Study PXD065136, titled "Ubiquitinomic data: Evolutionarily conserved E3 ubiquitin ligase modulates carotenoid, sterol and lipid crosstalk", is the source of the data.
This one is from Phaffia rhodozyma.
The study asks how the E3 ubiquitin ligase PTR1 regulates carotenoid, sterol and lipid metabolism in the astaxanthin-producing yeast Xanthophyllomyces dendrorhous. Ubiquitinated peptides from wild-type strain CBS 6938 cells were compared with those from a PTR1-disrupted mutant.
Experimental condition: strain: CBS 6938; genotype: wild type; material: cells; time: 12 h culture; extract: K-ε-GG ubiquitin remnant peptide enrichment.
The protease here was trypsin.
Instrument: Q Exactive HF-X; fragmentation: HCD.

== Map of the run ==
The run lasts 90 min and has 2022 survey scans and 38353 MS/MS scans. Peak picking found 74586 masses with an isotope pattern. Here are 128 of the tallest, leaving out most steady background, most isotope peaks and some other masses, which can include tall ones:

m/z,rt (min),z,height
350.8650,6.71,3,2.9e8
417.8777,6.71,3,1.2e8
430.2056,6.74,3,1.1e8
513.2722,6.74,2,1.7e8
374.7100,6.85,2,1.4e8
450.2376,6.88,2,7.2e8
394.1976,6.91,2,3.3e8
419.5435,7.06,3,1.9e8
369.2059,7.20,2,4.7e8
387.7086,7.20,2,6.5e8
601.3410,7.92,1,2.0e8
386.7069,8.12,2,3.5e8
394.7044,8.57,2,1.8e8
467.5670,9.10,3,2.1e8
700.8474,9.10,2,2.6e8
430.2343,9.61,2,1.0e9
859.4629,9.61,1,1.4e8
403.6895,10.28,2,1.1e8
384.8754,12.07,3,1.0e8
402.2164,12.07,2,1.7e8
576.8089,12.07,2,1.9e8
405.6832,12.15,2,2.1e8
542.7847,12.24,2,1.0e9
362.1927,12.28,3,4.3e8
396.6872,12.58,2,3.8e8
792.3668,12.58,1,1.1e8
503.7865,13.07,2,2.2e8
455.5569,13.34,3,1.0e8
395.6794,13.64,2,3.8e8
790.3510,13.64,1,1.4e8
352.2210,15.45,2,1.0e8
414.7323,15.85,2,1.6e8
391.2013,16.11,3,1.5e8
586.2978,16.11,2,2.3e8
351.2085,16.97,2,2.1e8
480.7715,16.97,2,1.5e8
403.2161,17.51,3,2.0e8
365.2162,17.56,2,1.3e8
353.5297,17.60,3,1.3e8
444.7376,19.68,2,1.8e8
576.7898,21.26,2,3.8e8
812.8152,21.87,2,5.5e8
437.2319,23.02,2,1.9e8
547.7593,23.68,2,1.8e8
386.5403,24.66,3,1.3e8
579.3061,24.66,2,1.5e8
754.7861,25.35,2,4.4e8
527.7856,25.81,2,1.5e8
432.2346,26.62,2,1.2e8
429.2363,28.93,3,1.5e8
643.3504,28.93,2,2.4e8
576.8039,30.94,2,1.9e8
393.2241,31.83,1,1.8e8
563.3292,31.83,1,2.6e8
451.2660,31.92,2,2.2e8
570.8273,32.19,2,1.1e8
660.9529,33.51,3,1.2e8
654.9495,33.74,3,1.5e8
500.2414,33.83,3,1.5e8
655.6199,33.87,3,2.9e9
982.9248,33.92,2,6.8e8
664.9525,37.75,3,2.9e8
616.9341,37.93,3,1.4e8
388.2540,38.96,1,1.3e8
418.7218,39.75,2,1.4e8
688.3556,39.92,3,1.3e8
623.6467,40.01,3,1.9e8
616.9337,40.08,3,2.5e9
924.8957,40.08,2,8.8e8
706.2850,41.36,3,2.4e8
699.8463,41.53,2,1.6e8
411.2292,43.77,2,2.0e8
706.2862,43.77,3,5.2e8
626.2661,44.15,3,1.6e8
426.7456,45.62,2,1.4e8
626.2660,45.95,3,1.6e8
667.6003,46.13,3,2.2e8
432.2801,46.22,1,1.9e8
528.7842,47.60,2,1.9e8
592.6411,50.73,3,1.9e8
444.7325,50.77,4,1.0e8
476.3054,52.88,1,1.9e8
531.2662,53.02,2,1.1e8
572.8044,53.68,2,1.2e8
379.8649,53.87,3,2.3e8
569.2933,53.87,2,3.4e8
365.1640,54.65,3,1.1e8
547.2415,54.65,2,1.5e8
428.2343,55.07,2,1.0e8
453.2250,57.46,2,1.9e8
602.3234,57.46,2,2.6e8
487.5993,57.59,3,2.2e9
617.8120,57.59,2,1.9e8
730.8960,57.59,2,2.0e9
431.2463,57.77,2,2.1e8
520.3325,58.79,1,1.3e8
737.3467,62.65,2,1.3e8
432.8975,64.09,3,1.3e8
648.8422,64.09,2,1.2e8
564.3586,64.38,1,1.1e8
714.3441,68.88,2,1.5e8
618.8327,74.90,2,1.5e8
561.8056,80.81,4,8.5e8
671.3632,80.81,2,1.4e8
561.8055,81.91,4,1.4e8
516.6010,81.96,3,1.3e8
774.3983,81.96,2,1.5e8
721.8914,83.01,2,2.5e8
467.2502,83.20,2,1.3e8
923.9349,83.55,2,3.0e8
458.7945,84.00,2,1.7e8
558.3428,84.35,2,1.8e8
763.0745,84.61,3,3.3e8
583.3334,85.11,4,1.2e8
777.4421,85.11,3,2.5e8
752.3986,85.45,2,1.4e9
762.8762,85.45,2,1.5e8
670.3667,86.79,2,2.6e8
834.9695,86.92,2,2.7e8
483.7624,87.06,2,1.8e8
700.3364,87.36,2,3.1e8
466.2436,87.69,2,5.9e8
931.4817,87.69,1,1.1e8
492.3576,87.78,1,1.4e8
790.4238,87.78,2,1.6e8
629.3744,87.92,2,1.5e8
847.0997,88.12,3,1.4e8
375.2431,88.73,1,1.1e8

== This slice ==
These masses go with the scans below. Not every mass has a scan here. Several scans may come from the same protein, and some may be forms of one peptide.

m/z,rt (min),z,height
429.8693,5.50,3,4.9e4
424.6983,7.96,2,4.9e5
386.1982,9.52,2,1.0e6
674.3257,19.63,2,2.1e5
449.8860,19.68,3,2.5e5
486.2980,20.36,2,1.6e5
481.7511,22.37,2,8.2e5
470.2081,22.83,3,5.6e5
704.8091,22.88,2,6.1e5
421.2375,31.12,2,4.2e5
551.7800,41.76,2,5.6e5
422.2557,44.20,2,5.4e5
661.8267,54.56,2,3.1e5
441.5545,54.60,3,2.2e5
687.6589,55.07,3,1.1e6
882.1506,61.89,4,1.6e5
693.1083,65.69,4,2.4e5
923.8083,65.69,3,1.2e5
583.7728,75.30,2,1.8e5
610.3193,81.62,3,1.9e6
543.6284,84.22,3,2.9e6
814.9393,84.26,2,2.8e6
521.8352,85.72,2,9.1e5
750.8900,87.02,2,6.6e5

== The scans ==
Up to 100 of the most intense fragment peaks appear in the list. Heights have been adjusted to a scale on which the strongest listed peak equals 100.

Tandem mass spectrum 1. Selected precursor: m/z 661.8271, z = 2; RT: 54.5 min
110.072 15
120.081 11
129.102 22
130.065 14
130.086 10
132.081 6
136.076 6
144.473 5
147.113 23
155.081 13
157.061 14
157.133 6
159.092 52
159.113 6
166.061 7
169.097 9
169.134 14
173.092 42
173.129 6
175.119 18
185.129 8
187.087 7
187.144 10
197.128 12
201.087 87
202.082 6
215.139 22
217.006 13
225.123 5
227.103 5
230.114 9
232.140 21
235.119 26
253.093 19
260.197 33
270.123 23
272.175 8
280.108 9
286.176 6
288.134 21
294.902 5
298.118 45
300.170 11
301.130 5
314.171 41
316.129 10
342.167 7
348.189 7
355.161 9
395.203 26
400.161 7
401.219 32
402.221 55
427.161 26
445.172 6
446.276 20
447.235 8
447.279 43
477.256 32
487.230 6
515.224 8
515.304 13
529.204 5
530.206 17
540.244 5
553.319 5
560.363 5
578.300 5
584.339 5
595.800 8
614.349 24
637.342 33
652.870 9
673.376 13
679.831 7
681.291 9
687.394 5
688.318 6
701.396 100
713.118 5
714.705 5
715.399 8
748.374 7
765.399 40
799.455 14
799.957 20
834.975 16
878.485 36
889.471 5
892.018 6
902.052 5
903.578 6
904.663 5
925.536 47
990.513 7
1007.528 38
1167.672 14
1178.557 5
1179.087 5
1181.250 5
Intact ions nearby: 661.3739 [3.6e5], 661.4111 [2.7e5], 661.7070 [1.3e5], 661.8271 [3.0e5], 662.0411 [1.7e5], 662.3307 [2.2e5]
Possible sequences:
* EWELQK[+114.0429]YGR | 99%
Protein: Ring-box protein 1 (A0A0F7SJC0, Phaffia rhodozyma)
Assignments: 136.08: imm(Y); 159.09: imm(W); 175.12: y1; 232.14: y2; 288.13: a2; 298.12: b2-H2O; 316.13: b2; 395.20: y3; 427.16: b3-H2O; 445.17: b3; 540.24: b4-H2O; 637.34: y4; 748.37: y5-NH3; 765.40: y5; 878.49: y6; 1007.53: y7

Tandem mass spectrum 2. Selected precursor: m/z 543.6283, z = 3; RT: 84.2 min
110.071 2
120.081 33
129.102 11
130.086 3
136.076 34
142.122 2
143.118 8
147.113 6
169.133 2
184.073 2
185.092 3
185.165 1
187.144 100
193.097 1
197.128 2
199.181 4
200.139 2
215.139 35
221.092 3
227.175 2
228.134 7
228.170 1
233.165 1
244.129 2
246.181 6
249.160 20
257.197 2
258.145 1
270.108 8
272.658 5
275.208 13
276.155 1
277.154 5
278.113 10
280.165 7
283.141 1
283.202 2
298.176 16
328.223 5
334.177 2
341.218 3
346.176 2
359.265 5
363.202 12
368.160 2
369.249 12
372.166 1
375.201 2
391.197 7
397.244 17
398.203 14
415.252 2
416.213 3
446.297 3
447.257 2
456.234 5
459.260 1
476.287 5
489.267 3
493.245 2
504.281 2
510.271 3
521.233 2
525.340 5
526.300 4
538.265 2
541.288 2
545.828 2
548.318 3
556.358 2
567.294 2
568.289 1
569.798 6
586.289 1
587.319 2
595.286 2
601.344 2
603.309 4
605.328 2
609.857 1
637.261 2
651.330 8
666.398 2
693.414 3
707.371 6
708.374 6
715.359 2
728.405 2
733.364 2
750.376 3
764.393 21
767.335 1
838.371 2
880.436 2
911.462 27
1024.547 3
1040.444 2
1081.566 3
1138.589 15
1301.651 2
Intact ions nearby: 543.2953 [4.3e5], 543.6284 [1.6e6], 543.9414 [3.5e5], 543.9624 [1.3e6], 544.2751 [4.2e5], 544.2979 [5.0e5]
Possible sequences:
* TLLYGGIFGYPGDKK | 99%
Protein: Fructose-1,6-bisphosphatase (A0A0F7SSY9, Phaffia rhodozyma)
Assignments: 120.08: imm(F); 129.10: y1-H2O; 130.09: y1-NH3; 136.08: imm(Y); 147.11: y1; 187.14: a2; 193.10: internal YG-CO; 197.13: b2-H2O; 199.18: internal LL-CO; 215.14: b2; 221.09: internal YG; 227.18: internal LL; 228.13: internal GGI; 244.13: internal DK; 249.16: internal LY-CO; 257.20: y2-H2O; 270.11: internal PGD; 272.66: y5++; 275.21: y2; 277.15: internal LY; 278.11: internal YGG; 328.22: b3; 334.18: internal LYG; 368.16: internal FGY; 375.20: internal GGIF; 391.20: internal LYGG; 398.20: internal PGDK; 447.26: y4; 456.23: y8++; 526.30: y5-H2O; 541.29: y10++; 569.80: y11++; 587.32: b6-H2O; 605.33: b6; 651.33: y12++; 707.37: y6; 764.39: y7; 911.46: y8; 1024.55: y9; 1081.57: y10; 1138.59: y11; 1301.65: y12

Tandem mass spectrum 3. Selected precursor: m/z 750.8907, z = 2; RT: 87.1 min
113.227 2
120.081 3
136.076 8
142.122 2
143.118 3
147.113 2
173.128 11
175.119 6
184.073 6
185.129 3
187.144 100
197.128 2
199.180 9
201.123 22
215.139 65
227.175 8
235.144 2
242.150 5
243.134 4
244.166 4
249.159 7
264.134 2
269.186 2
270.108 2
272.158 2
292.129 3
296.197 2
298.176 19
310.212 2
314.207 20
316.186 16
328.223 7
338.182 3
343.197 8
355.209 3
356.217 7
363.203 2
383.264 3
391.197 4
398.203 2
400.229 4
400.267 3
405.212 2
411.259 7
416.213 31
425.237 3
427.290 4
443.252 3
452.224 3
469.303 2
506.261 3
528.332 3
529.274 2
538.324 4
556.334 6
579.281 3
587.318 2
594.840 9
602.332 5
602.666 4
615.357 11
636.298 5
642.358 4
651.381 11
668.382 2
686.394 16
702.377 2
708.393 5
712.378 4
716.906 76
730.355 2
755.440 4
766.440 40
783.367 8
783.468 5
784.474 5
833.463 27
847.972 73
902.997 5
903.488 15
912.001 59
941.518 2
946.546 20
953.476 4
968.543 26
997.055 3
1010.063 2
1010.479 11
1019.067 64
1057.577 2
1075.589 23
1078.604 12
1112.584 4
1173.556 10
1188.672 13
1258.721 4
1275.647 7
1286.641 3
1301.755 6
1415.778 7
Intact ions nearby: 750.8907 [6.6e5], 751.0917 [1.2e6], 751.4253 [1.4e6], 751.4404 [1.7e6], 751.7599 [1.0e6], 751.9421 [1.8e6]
Against scan 2, the neutral mass is about 128.10 Da lighter. Shared peaks include scan 2's b2, b3 and y1. Shifted by that mass: scan 2's y6 to 579.28 (y5 here), y7 to 636.30 (y6 here), y8 to 783.37 (y7 here), y10 to 953.48 (y9 here), y12 to 1173.56 (y11 here).
Possible sequences:
* TLLYGGIFGYPGDK | 99%
Protein: Fructose-1,6-bisphosphatase (A0A0F7SSY9, Phaffia rhodozyma)
Assignments: 120.08: imm(F); 136.08: imm(Y); 147.11: y1; 187.14: a2; 197.13: b2-H2O; 215.14: b2; 270.11: internal PGD; 310.21: b3-H2O; 328.22: b3; 391.20: internal LYGG; 398.20: y4-H2O; 416.21: y4; 579.28: y5; 587.32: b6-H2O; 636.30: y6; 783.37: y7; 953.48: y9; 1173.56: y11; 1286.64: y12
Looks chimeric with: SILLELFASQRPK, 2+, precursor 751.44. Ions: 201.12: b2; 244.17: y2; 314.21: b3; 400.27: y3; 427.29: b4; 556.33: b5; 615.36: y5; 686.39: y6; 833.46: y7; 946.55: y8; 1075.59: y9; 1188.67: y10; 1258.72: b11; 1301.76: y11

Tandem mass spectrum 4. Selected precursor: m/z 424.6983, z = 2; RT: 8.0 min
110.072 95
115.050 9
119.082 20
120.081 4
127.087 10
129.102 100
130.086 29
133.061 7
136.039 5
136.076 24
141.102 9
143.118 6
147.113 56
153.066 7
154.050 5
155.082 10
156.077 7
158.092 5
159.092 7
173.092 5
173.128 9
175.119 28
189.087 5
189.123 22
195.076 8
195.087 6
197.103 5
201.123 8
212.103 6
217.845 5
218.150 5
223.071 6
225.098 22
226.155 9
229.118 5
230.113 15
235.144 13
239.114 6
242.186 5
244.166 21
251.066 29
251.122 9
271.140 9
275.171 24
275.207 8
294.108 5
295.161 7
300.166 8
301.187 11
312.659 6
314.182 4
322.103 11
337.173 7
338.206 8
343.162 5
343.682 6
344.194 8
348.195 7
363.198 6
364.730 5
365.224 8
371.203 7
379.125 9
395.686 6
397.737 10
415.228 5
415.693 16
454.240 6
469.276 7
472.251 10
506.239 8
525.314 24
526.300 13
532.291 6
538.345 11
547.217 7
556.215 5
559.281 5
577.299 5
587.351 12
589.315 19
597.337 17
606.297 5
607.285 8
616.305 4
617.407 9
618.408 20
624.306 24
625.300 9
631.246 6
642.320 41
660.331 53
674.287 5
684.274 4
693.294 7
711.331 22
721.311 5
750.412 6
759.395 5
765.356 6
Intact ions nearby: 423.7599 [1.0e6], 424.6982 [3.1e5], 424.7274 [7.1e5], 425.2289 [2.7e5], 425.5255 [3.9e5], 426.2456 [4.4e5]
Possible sequences:
* HSFSDGAK | 99%
Protein: Peptide hydrolase (A0A0F7SQF6, Phaffia rhodozyma)
Assignments: 110.07: imm(H); 120.08: imm(F); 129.10: y1-H2O; 130.09: y1-NH3; 147.11: y1; 197.10: a2; 201.12: y2-NH3; 218.15: y2; 225.10: b2; 230.11: y5-H2O++; 275.17: y3; 415.69: p-H2O++; 556.22: b5-H2O; 631.25: b6; 684.27: b7-H2O; 711.33: y7

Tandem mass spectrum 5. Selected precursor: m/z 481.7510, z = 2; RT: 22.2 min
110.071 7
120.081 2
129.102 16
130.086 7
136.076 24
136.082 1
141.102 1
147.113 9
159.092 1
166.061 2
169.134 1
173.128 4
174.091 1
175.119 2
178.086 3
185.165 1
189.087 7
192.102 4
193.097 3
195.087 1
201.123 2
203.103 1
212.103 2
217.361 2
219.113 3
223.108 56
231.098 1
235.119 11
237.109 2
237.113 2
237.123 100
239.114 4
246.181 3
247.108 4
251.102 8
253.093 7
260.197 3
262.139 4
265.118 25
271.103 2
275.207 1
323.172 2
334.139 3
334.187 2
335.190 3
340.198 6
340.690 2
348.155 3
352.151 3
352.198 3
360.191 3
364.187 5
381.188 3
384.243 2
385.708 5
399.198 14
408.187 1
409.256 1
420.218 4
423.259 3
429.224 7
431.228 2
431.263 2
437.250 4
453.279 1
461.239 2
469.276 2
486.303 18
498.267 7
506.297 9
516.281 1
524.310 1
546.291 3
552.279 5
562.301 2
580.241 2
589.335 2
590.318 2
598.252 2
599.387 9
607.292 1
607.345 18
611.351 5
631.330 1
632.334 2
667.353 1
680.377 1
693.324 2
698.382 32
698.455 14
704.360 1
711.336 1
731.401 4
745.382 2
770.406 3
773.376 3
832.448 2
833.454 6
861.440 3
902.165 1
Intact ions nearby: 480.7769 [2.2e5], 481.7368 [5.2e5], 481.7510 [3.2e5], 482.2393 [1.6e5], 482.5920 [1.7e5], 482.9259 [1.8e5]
Possible sequences:
* TYSLVHDK | 99%
Protein: Transcription elongation factor Eaf N-terminal domain-containing protein (A0A0F7SHJ5, Phaffia rhodozyma)
Assignments: 110.07: imm(H); 129.10: y1-H2O; 130.09: y1-NH3; 136.08: imm(Y); 147.11: y1; 173.13: internal SL-CO; 201.12: internal SL; 223.11: internal YS-CO; 237.12: a2; 247.11: b2-H2O; 251.10: internal YS; 253.09: internal HD; 262.14: y2; 265.12: b2; 334.14: b3-H2O; 340.69: y6-H2O++; 352.15: b3; 381.19: y3-H2O; 399.20: y3; 431.23: y7++; 437.25: internal SLVH; 498.27: y4; 546.29: b5-H2O; 611.35: y5; 680.38: y6-H2O; 698.38: y6; 861.44: y7
Looks chimeric with: TYVLPNKK, 2+, precursor 481.79. Ions: 275.21: y2; 364.19: b3; 486.30: y4; 599.39: y5; 698.46: y6

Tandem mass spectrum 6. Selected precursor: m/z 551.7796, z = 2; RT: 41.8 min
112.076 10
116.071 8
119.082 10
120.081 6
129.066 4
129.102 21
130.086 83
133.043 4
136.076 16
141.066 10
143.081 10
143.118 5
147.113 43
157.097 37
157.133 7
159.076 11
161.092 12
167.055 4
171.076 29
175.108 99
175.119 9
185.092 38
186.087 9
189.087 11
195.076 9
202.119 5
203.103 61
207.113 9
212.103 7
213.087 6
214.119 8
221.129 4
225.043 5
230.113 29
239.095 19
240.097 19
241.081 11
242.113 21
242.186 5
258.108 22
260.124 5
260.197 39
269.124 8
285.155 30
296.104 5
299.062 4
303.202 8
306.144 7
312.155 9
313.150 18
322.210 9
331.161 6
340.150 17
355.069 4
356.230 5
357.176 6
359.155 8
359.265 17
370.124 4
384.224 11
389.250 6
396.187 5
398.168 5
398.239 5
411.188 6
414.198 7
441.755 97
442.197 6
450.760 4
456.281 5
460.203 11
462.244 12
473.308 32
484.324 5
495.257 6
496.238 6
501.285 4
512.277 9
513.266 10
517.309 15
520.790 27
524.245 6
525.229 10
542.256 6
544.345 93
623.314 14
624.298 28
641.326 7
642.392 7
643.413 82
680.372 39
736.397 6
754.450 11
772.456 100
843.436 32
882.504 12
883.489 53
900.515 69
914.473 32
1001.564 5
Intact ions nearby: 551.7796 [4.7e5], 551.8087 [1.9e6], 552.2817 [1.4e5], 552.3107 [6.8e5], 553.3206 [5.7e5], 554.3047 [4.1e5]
Possible sequences:
* STAYYQTLR | 90%
Protein: Nuclear pore complex, Nup133 component (Sc Nup133) (A0A0F7SFX3, Phaffia rhodozyma)
Assignments: 136.08: imm(Y); 161.09: a2; 171.08: b2-H2O; 175.12: y1; 189.09: b2; 242.11: b3-H2O; 260.12: b3; 389.25: y3; 517.31: y4; 680.37: y5; 843.44: y6; 914.47: y7
Looks chimeric with: TTQEVANVLK, 2+, precursor 551.81. Ions: 147.11: y1; 203.10: b2; 260.20: y2; 331.16: b3; 359.27: y3; 460.20: b4; 473.31: y4; 544.35: y5; 643.41: y6; 772.46: y7; 900.52: y8; 1001.56: y9

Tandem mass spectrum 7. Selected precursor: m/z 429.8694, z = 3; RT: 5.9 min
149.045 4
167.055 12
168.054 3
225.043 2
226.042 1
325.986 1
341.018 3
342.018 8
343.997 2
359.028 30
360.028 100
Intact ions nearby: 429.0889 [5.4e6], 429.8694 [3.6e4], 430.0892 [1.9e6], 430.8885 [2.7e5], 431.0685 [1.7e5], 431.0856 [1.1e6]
Possible sequences: unknown

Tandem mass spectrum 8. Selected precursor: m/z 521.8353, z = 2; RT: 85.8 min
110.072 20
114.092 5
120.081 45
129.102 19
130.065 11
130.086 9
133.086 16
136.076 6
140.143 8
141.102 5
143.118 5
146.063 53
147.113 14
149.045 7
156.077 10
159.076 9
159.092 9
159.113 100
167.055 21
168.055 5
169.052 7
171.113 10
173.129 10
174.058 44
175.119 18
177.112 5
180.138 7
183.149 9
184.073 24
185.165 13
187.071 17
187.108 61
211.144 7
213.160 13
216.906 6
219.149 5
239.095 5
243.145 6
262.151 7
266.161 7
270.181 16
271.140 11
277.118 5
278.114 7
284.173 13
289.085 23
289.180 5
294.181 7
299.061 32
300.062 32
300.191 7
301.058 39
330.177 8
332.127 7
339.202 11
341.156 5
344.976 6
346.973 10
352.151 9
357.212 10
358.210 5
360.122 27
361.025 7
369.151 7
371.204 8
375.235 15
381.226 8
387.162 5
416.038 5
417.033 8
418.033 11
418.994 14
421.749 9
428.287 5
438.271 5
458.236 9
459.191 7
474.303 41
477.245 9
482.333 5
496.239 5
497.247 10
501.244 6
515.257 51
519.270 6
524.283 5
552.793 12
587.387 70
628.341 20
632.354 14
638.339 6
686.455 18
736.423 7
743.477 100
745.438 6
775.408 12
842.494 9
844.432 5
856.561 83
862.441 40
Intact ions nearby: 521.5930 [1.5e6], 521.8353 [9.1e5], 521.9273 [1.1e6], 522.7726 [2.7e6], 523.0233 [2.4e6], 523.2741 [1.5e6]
Possible sequences:
* SVLGVLVLSR | 99%
Protein: Roadblock/LAMTOR2 domain-containing protein (A0A0F7SGT6, Phaffia rhodozyma)
Assignments: 159.11: a2; 175.12: y1; 187.11: b2; 262.15: y2; 270.18: internal VLG; 300.19: b3; 339.20: b4-H2O; 357.21: b4; 358.21: y3-NH3; 375.24: y3; 438.27: b5-H2O; 474.30: y4; 587.39: y5; 686.46: y6; 743.48: y7; 856.56: y8

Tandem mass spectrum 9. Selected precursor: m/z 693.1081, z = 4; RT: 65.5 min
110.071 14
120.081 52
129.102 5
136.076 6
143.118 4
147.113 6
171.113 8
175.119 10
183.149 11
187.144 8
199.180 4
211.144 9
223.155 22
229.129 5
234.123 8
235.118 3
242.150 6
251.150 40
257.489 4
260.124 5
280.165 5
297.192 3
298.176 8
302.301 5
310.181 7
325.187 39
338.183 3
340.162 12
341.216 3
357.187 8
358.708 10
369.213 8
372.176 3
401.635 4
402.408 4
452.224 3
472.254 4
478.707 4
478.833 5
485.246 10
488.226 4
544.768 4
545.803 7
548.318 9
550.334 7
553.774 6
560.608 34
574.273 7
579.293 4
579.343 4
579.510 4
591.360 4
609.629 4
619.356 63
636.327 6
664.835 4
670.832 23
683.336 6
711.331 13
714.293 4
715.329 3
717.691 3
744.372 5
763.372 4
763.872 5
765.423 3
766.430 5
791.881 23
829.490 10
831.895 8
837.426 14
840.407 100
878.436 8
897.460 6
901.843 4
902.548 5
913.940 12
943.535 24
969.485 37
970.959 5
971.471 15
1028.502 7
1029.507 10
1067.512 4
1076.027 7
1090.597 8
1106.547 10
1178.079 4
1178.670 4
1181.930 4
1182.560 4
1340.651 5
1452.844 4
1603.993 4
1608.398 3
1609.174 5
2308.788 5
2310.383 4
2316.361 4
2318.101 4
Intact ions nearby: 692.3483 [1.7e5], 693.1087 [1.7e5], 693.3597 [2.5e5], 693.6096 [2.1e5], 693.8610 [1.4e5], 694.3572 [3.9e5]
Possible sequences:
* HLPSLAPLNFPGGQPHHPQQGQQQR | 99%
Protein: HMG box-containing protein (A0A0F7SIJ0, Phaffia rhodozyma)
Assignments: 110.07: imm(H); 120.08: imm(F); 175.12: y1; 183.15: internal LP-CO; 211.14: internal LP; 223.16: a2; 235.12: internal PH; 251.15: b2; 280.17: internal LPS-H2O; 298.18: internal LPS; 310.18: b6++; 325.19: internal PLN; 340.16: internal PGGQ; 358.71: b7++; 369.21: internal PSLA; 372.18: internal PHH; 472.25: internal PLNF; 485.25: y8++; 545.80: b10++; 548.32: b5; 553.77: y9++; 560.61: y15+++; 574.27: internal PGGQPH; 591.36: a6; 609.63: y16+++; 619.36: b6; 670.83: y11++; 717.69: y19+++; 744.37: y6; 763.37: y13++; 763.87: y13++ isotope; 791.88: y14++; 829.49: b8; 831.90: y15-NH3++; 840.41: y15++; 913.94: y16++; 943.54: b9; 969.49: y8; 970.96: y17++; 1067.51: y19-NH3++; 1076.03: y19++; 1090.60: b10; 1106.55: y9; 1340.65: y11

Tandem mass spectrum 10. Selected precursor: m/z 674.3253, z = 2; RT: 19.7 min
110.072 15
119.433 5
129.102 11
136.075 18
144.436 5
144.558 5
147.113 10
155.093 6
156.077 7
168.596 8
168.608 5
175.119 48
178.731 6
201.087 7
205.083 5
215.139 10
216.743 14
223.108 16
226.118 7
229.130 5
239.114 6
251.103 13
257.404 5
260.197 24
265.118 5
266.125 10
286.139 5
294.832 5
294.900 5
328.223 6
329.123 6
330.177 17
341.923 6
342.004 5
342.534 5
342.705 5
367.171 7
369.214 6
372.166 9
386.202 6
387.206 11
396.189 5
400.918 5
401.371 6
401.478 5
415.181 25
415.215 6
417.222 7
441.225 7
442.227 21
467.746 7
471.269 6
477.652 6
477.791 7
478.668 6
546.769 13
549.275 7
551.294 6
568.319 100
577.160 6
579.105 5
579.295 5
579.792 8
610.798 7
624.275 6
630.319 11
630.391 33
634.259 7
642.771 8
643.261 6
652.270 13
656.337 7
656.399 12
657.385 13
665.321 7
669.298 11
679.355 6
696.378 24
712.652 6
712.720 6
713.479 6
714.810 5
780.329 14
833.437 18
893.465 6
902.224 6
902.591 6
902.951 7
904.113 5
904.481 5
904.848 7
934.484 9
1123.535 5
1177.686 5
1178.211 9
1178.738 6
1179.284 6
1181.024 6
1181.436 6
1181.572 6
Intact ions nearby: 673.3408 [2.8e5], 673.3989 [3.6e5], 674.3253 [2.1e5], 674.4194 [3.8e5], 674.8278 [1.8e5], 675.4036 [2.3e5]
Possible sequences:
* SYYTHQPPAQR | 99%
Protein: Cap1-related protein (A0A0F7SH33, Phaffia rhodozyma)
Assignments: 110.07: imm(H); 136.08: imm(Y); 175.12: y1; 223.11: a2; 251.10: b2; 367.17: internal THQ; 417.22: y7++; 467.75: y8++; 471.27: y4; 549.28: y9++; 551.29: y5-NH3; 568.32: y5; 624.28: a5; 634.26: b5-H2O; 652.27: b5; 665.32: p-H2O++; 679.36: y6-NH3; 696.38: y6; 780.33: b6; 833.44: y7; 934.48: y8

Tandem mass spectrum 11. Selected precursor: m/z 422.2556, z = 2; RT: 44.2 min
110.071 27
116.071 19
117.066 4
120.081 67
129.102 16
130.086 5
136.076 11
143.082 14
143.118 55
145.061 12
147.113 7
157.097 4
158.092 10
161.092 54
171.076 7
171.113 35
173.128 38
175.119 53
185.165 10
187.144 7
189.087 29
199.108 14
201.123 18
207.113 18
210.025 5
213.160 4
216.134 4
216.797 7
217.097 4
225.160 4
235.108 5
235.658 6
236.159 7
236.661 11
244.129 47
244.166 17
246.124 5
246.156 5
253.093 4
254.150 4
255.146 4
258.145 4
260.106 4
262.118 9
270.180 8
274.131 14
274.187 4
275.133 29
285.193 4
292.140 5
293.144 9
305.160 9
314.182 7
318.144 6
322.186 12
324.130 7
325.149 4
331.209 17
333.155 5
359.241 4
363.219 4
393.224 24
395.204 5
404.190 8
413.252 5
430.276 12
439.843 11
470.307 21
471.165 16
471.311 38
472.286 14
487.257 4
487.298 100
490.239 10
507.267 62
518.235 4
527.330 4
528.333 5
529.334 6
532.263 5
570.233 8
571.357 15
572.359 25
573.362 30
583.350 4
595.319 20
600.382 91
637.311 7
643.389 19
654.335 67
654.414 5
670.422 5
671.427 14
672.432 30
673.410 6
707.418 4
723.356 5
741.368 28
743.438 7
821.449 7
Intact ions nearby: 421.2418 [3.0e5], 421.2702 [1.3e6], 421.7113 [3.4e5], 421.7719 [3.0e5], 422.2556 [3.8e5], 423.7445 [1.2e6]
Possible sequences:
* SGVLGVGVR | 99%
Protein: Nuclear pore complex, Nup133 component (Sc Nup133) (A0A0F7SFX3, Phaffia rhodozyma)
Assignments: 117.07: a2; 145.06: b2; 158.09: y1-NH3; 175.12: y1; 216.13: a3; 244.13: b3; 270.18: internal GVL; 274.19: y2; 314.18: y3-NH3; 331.21: y3; 413.25: p-H2O++; 430.28: y4; 487.30: y5; 583.35: y6-NH3; 600.38: y6

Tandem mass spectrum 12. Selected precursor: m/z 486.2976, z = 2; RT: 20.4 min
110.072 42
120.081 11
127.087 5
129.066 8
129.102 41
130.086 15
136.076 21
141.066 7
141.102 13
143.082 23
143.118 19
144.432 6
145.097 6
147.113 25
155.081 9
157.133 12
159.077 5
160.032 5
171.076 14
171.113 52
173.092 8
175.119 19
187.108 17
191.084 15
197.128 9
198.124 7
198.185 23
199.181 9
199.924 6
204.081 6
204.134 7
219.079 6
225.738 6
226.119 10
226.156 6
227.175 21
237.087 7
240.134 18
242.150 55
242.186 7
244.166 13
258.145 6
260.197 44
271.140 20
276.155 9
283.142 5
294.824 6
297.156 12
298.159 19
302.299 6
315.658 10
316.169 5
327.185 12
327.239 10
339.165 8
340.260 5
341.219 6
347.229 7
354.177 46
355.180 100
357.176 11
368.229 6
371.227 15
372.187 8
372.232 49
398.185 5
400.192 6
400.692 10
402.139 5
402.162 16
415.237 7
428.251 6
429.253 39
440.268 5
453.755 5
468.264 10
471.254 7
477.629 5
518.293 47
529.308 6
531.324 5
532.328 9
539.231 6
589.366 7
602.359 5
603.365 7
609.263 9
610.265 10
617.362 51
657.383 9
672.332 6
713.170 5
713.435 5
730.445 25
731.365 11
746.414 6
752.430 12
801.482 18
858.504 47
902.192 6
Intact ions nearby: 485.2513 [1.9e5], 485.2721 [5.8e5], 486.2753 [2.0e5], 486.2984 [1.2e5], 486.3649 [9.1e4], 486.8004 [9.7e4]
Possible sequences:
* LGALVK[+114.0429]EK | 99%
Protein: Probable aspartate--tRNA ligase, cytoplasmic (A0A0F7SQ69, Phaffia rhodozyma)
Assignments: 129.10: y1-H2O; 130.09: y1-NH3; 143.12: a2; 147.11: y1; 171.11: b2; 242.15: b3; 258.15: y2-H2O; 276.16: y2; 341.22: internal GALV; 471.25: internal VK[+114.0429]E; 518.29: y3; 617.36: y4; 730.45: y5; 801.48: y6; 858.50: y7

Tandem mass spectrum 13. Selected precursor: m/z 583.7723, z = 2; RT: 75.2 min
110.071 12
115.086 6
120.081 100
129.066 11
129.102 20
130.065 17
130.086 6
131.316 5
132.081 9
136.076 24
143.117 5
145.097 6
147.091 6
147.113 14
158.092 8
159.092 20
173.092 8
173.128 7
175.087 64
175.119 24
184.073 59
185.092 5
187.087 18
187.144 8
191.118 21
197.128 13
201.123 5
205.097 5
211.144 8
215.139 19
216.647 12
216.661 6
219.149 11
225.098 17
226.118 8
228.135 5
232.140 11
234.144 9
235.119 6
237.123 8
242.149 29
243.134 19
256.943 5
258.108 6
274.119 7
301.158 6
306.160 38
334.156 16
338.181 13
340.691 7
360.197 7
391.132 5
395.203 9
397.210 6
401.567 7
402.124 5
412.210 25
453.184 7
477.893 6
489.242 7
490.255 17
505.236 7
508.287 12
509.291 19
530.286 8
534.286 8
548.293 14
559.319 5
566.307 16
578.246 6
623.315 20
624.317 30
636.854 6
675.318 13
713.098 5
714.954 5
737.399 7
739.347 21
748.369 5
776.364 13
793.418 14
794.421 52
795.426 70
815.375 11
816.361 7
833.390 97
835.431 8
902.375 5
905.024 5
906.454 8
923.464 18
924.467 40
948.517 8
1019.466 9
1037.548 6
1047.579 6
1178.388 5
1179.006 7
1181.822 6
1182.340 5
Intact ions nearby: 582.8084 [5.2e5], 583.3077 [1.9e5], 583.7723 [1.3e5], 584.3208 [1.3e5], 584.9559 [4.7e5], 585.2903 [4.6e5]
Possible sequences:
* FWGTWENAR | 99%
Protein: NADH-ubiquinone oxidoreductase, 21kDa subunit, N-terminal (A0A0F7SE56, Phaffia rhodozyma)
Assignments: 120.08: imm(F); 158.09: y1-NH3; 159.09: imm(W); 175.12: y1; 306.16: a2; 334.16: b2; 360.20: y3; 489.24: y4; 675.32: y5; 776.36: y6; 815.38: y7-H2O; 816.36: y7-NH3; 833.39: y7; 1019.47: y8
Looks chimeric with: GALEGIDLYGR, 2+, precursor 582.31. Ions: 129.07: b2; 232.14: y2; 242.15: b3; 395.20: y3; 508.29: y4; 623.32: y5; 793.42: y7

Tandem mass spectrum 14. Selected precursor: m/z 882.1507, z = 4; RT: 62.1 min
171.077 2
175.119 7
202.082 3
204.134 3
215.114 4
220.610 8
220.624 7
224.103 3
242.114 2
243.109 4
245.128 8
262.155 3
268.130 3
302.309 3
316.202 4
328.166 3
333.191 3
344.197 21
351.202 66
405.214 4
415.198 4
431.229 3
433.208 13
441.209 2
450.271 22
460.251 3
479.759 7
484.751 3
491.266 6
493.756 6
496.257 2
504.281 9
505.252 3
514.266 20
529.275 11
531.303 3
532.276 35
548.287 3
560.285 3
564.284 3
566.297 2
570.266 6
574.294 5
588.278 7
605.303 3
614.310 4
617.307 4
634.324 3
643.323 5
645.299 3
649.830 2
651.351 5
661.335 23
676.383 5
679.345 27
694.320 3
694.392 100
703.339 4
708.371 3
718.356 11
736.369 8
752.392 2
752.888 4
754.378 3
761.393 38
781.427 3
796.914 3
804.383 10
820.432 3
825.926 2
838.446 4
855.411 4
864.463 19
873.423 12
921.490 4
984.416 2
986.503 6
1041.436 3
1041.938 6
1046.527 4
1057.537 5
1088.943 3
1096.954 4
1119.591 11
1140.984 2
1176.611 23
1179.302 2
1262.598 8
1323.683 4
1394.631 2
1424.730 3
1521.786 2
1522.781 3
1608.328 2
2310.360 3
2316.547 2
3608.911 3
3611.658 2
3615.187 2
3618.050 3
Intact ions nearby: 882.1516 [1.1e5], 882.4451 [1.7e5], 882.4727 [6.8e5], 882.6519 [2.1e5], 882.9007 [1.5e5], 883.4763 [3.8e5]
Possible sequences:
* SNFRPPSSIASTAQNNDDETMSEK[+114.0429]TENGLDR | 99%
Protein: Nuclear pore complex, Nup133 component (Sc Nup133) (A0A0F7SFX3, Phaffia rhodozyma)
Assignments: 175.12: y1; 202.08: b2; 460.25: y4; 484.75: b9-H2O++; 493.76: b9++; 505.25: b4; 529.28: b10++; 574.29: y5; 614.31: b12-H2O++; 649.83: b13-H2O++; 703.34: y6; 804.38: y7; 855.41: b8-H2O; 873.42: b8; 984.42: y16++; 986.50: b9; 1041.44: y17++; 1041.94: y17++ isotope; 1046.53: y8; 1057.54: b10; 1096.95: y18-NH3++; 1140.98: y19++; 1262.60: y10

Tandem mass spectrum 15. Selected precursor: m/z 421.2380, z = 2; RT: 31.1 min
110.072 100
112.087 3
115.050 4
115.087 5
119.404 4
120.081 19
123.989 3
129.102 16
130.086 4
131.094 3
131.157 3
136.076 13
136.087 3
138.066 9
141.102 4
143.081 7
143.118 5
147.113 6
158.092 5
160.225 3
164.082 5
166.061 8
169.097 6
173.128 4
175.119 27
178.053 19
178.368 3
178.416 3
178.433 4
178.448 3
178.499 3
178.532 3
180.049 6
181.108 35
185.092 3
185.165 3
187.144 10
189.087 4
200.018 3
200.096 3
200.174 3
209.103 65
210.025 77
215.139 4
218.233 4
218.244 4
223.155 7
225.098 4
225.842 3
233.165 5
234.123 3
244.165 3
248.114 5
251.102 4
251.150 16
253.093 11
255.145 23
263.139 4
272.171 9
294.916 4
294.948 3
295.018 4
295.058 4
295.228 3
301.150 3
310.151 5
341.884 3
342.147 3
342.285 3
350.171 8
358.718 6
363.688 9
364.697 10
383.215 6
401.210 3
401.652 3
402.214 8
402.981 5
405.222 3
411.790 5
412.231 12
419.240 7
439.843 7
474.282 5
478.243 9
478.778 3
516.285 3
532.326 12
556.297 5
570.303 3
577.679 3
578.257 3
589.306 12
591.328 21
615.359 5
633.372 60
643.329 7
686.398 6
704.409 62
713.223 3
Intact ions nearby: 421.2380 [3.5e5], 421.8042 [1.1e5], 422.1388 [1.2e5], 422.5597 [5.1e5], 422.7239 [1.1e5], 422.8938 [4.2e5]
Possible sequences:
* HATLFPR | 99%
Protein: Probable aspartate--tRNA ligase, cytoplasmic (A0A0F7SQ69, Phaffia rhodozyma)
Assignments: 110.07: imm(H); 112.09: imm(R-NH3); 120.08: imm(F); 158.09: y1-NH3; 175.12: y1; 181.11: a2; 187.14: internal TL-CO; 209.10: b2; 215.14: internal TL; 255.15: y2-NH3; 272.17: y2; 310.15: b3; 402.21: y3-NH3; 405.22: b4-H2O; 412.23: p-H2O++; 419.24: y3; 532.33: y4; 570.30: b5; 615.36: y5-H2O; 633.37: y5; 686.40: y6-H2O; 704.41: y6

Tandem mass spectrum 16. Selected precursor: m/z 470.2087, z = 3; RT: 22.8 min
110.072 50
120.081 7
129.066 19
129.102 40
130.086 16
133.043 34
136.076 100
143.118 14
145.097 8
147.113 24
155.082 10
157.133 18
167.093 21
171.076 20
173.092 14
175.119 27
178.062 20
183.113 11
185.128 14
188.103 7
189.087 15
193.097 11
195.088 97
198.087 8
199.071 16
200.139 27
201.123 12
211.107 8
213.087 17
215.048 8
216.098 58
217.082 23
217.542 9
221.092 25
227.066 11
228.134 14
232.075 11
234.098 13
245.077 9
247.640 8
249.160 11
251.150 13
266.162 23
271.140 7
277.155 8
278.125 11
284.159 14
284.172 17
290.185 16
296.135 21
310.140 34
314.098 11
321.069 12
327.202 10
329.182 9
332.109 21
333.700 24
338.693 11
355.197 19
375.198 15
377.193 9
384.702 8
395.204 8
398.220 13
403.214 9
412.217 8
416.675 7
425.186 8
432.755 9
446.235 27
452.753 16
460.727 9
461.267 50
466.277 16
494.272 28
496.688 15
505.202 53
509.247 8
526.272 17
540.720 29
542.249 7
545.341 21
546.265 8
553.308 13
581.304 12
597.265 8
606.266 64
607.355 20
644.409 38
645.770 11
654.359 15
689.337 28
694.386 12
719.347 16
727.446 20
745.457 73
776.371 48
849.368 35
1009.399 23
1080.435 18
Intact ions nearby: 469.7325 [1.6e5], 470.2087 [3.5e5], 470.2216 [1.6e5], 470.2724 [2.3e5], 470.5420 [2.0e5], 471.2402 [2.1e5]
Possible sequences:
* TNLAC[+57.0215]C[+57.0215]YNQHK | 99%
Protein: L-arabinitol 4-dehydrogenase (A0A0F7SVA9, Phaffia rhodozyma)
Assignments: 110.07: imm(H); 129.10: y1-H2O; 130.09: y1-NH3; 133.04: imm(C(cam)); 136.08: imm(Y); 147.11: y1; 188.10: a2; 198.09: b2-H2O; 199.07: b2-NH3; 216.10: b2; 266.16: y2-H2O; 284.17: y2; 329.18: b3; 395.20: y3-NH3; 416.68: y6-NH3++; 425.19: y6++; 496.69: y7-NH3++; 505.20: y7++; 509.25: y4-NH3; 526.27: y4; 540.72: y8++; 597.27: y9++; 645.77: y10-NH3++; 689.34: y5; 849.37: y6; 1009.40: y7; 1080.44: y8
Looks chimeric with: YGIC[+57.0215]AGNGK, 2+, precursor 470.22. Ions: 221.09: b2; 375.20: y4; 446.24: y5; 606.27: y6; 719.35: y7; 776.37: y8

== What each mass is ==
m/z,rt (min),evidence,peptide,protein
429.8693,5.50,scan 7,unlabelled,-
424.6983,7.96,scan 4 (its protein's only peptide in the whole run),HSFSDGAK,Peptide hydrolase (A0A0F7SQF6) (rests on one peptide)
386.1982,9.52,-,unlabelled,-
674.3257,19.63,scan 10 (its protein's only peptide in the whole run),SYYTHQPPAQR,Cap1-related protein (A0A0F7SH33) (rests on one peptide)
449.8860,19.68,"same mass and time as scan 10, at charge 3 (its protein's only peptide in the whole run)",SYYTHQPPAQR,Cap1-related protein (A0A0F7SH33) (rests on one peptide)
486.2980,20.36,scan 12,LGALVK[+114.0429]EK,"Probable aspartate--tRNA ligase, cytoplasmic (A0A0F7SQ69)"
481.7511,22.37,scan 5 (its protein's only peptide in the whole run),TYSLVHDK,Transcription elongation factor Eaf N-terminal domain-containing protein (A0A0F7SHJ5) (rests on one peptide)
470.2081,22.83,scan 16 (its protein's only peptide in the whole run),TNLAC[+57.0215]C[+57.0215]YNQHK,L-arabinitol 4-dehydrogenase (A0A0F7SVA9) (rests on one peptide)
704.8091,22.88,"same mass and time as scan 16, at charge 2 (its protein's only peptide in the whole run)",TNLAC[+57.0215]C[+57.0215]YNQHK,L-arabinitol 4-dehydrogenase (A0A0F7SVA9) (rests on one peptide)
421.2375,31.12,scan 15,HATLFPR,"Probable aspartate--tRNA ligase, cytoplasmic (A0A0F7SQ69)"
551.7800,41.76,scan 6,STAYYQTLR,"Nuclear pore complex, Nup133 component (Sc Nup133) (A0A0F7SFX3)"
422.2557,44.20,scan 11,SGVLGVGVR,"Nuclear pore complex, Nup133 component (Sc Nup133) (A0A0F7SFX3)"
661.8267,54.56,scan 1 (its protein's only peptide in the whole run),EWELQK[+114.0429]YGR,Ring-box protein 1 (A0A0F7SJC0) (rests on one peptide)
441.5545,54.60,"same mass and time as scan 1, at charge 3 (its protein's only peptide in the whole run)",EWELQK[+114.0429]YGR,Ring-box protein 1 (A0A0F7SJC0) (rests on one peptide)
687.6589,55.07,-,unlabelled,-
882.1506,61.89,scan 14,SNFRPPSSIASTAQNNDDETMSEK[+114.0429]TENGLDR,"Nuclear pore complex, Nup133 component (Sc Nup133) (A0A0F7SFX3)"
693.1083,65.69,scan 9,HLPSLAPLNFPGGQPHHPQQGQQQR,HMG box-containing protein (A0A0F7SIJ0)
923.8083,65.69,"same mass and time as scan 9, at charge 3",HLPSLAPLNFPGGQPHHPQQGQQQR,HMG box-containing protein (A0A0F7SIJ0)
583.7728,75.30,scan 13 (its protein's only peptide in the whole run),FWGTWENAR,"NADH-ubiquinone oxidoreductase, 21kDa subunit, N-terminal (A0A0F7SE56) (rests on one peptide)"
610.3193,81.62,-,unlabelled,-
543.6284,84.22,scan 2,TLLYGGIFGYPGDKK,"Fructose-1,6-bisphosphatase (A0A0F7SSY9)"
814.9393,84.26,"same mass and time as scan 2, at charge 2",TLLYGGIFGYPGDKK,"Fructose-1,6-bisphosphatase (A0A0F7SSY9)"
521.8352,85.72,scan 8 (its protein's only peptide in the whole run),SVLGVLVLSR,Roadblock/LAMTOR2 domain-containing protein (A0A0F7SGT6) (rests on one peptide)
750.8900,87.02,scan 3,TLLYGGIFGYPGDK,"Fructose-1,6-bisphosphatase (A0A0F7SSY9)"

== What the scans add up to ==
- Scans 2 and 3: 2 peptides of Fructose-1,6-bisphosphatase (A0A0F7SSY9, Phaffia rhodozyma). These scans cover residues 266-280 of its 343 residues.
- Scans 6, 11 and 14: 3 peptides of Nuclear pore complex, Nup133 component (Sc Nup133) (A0A0F7SFX3, Phaffia rhodozyma). These scans cover residues 45-75, 543-551 and 1207-1215 of its 1307 residues.
- Scans 12 and 15: 2 peptides of Probable aspartate--tRNA ligase, cytoplasmic (A0A0F7SQ69, Phaffia rhodozyma). These scans cover residues 560-567 and 672-678 of its 1055 residues.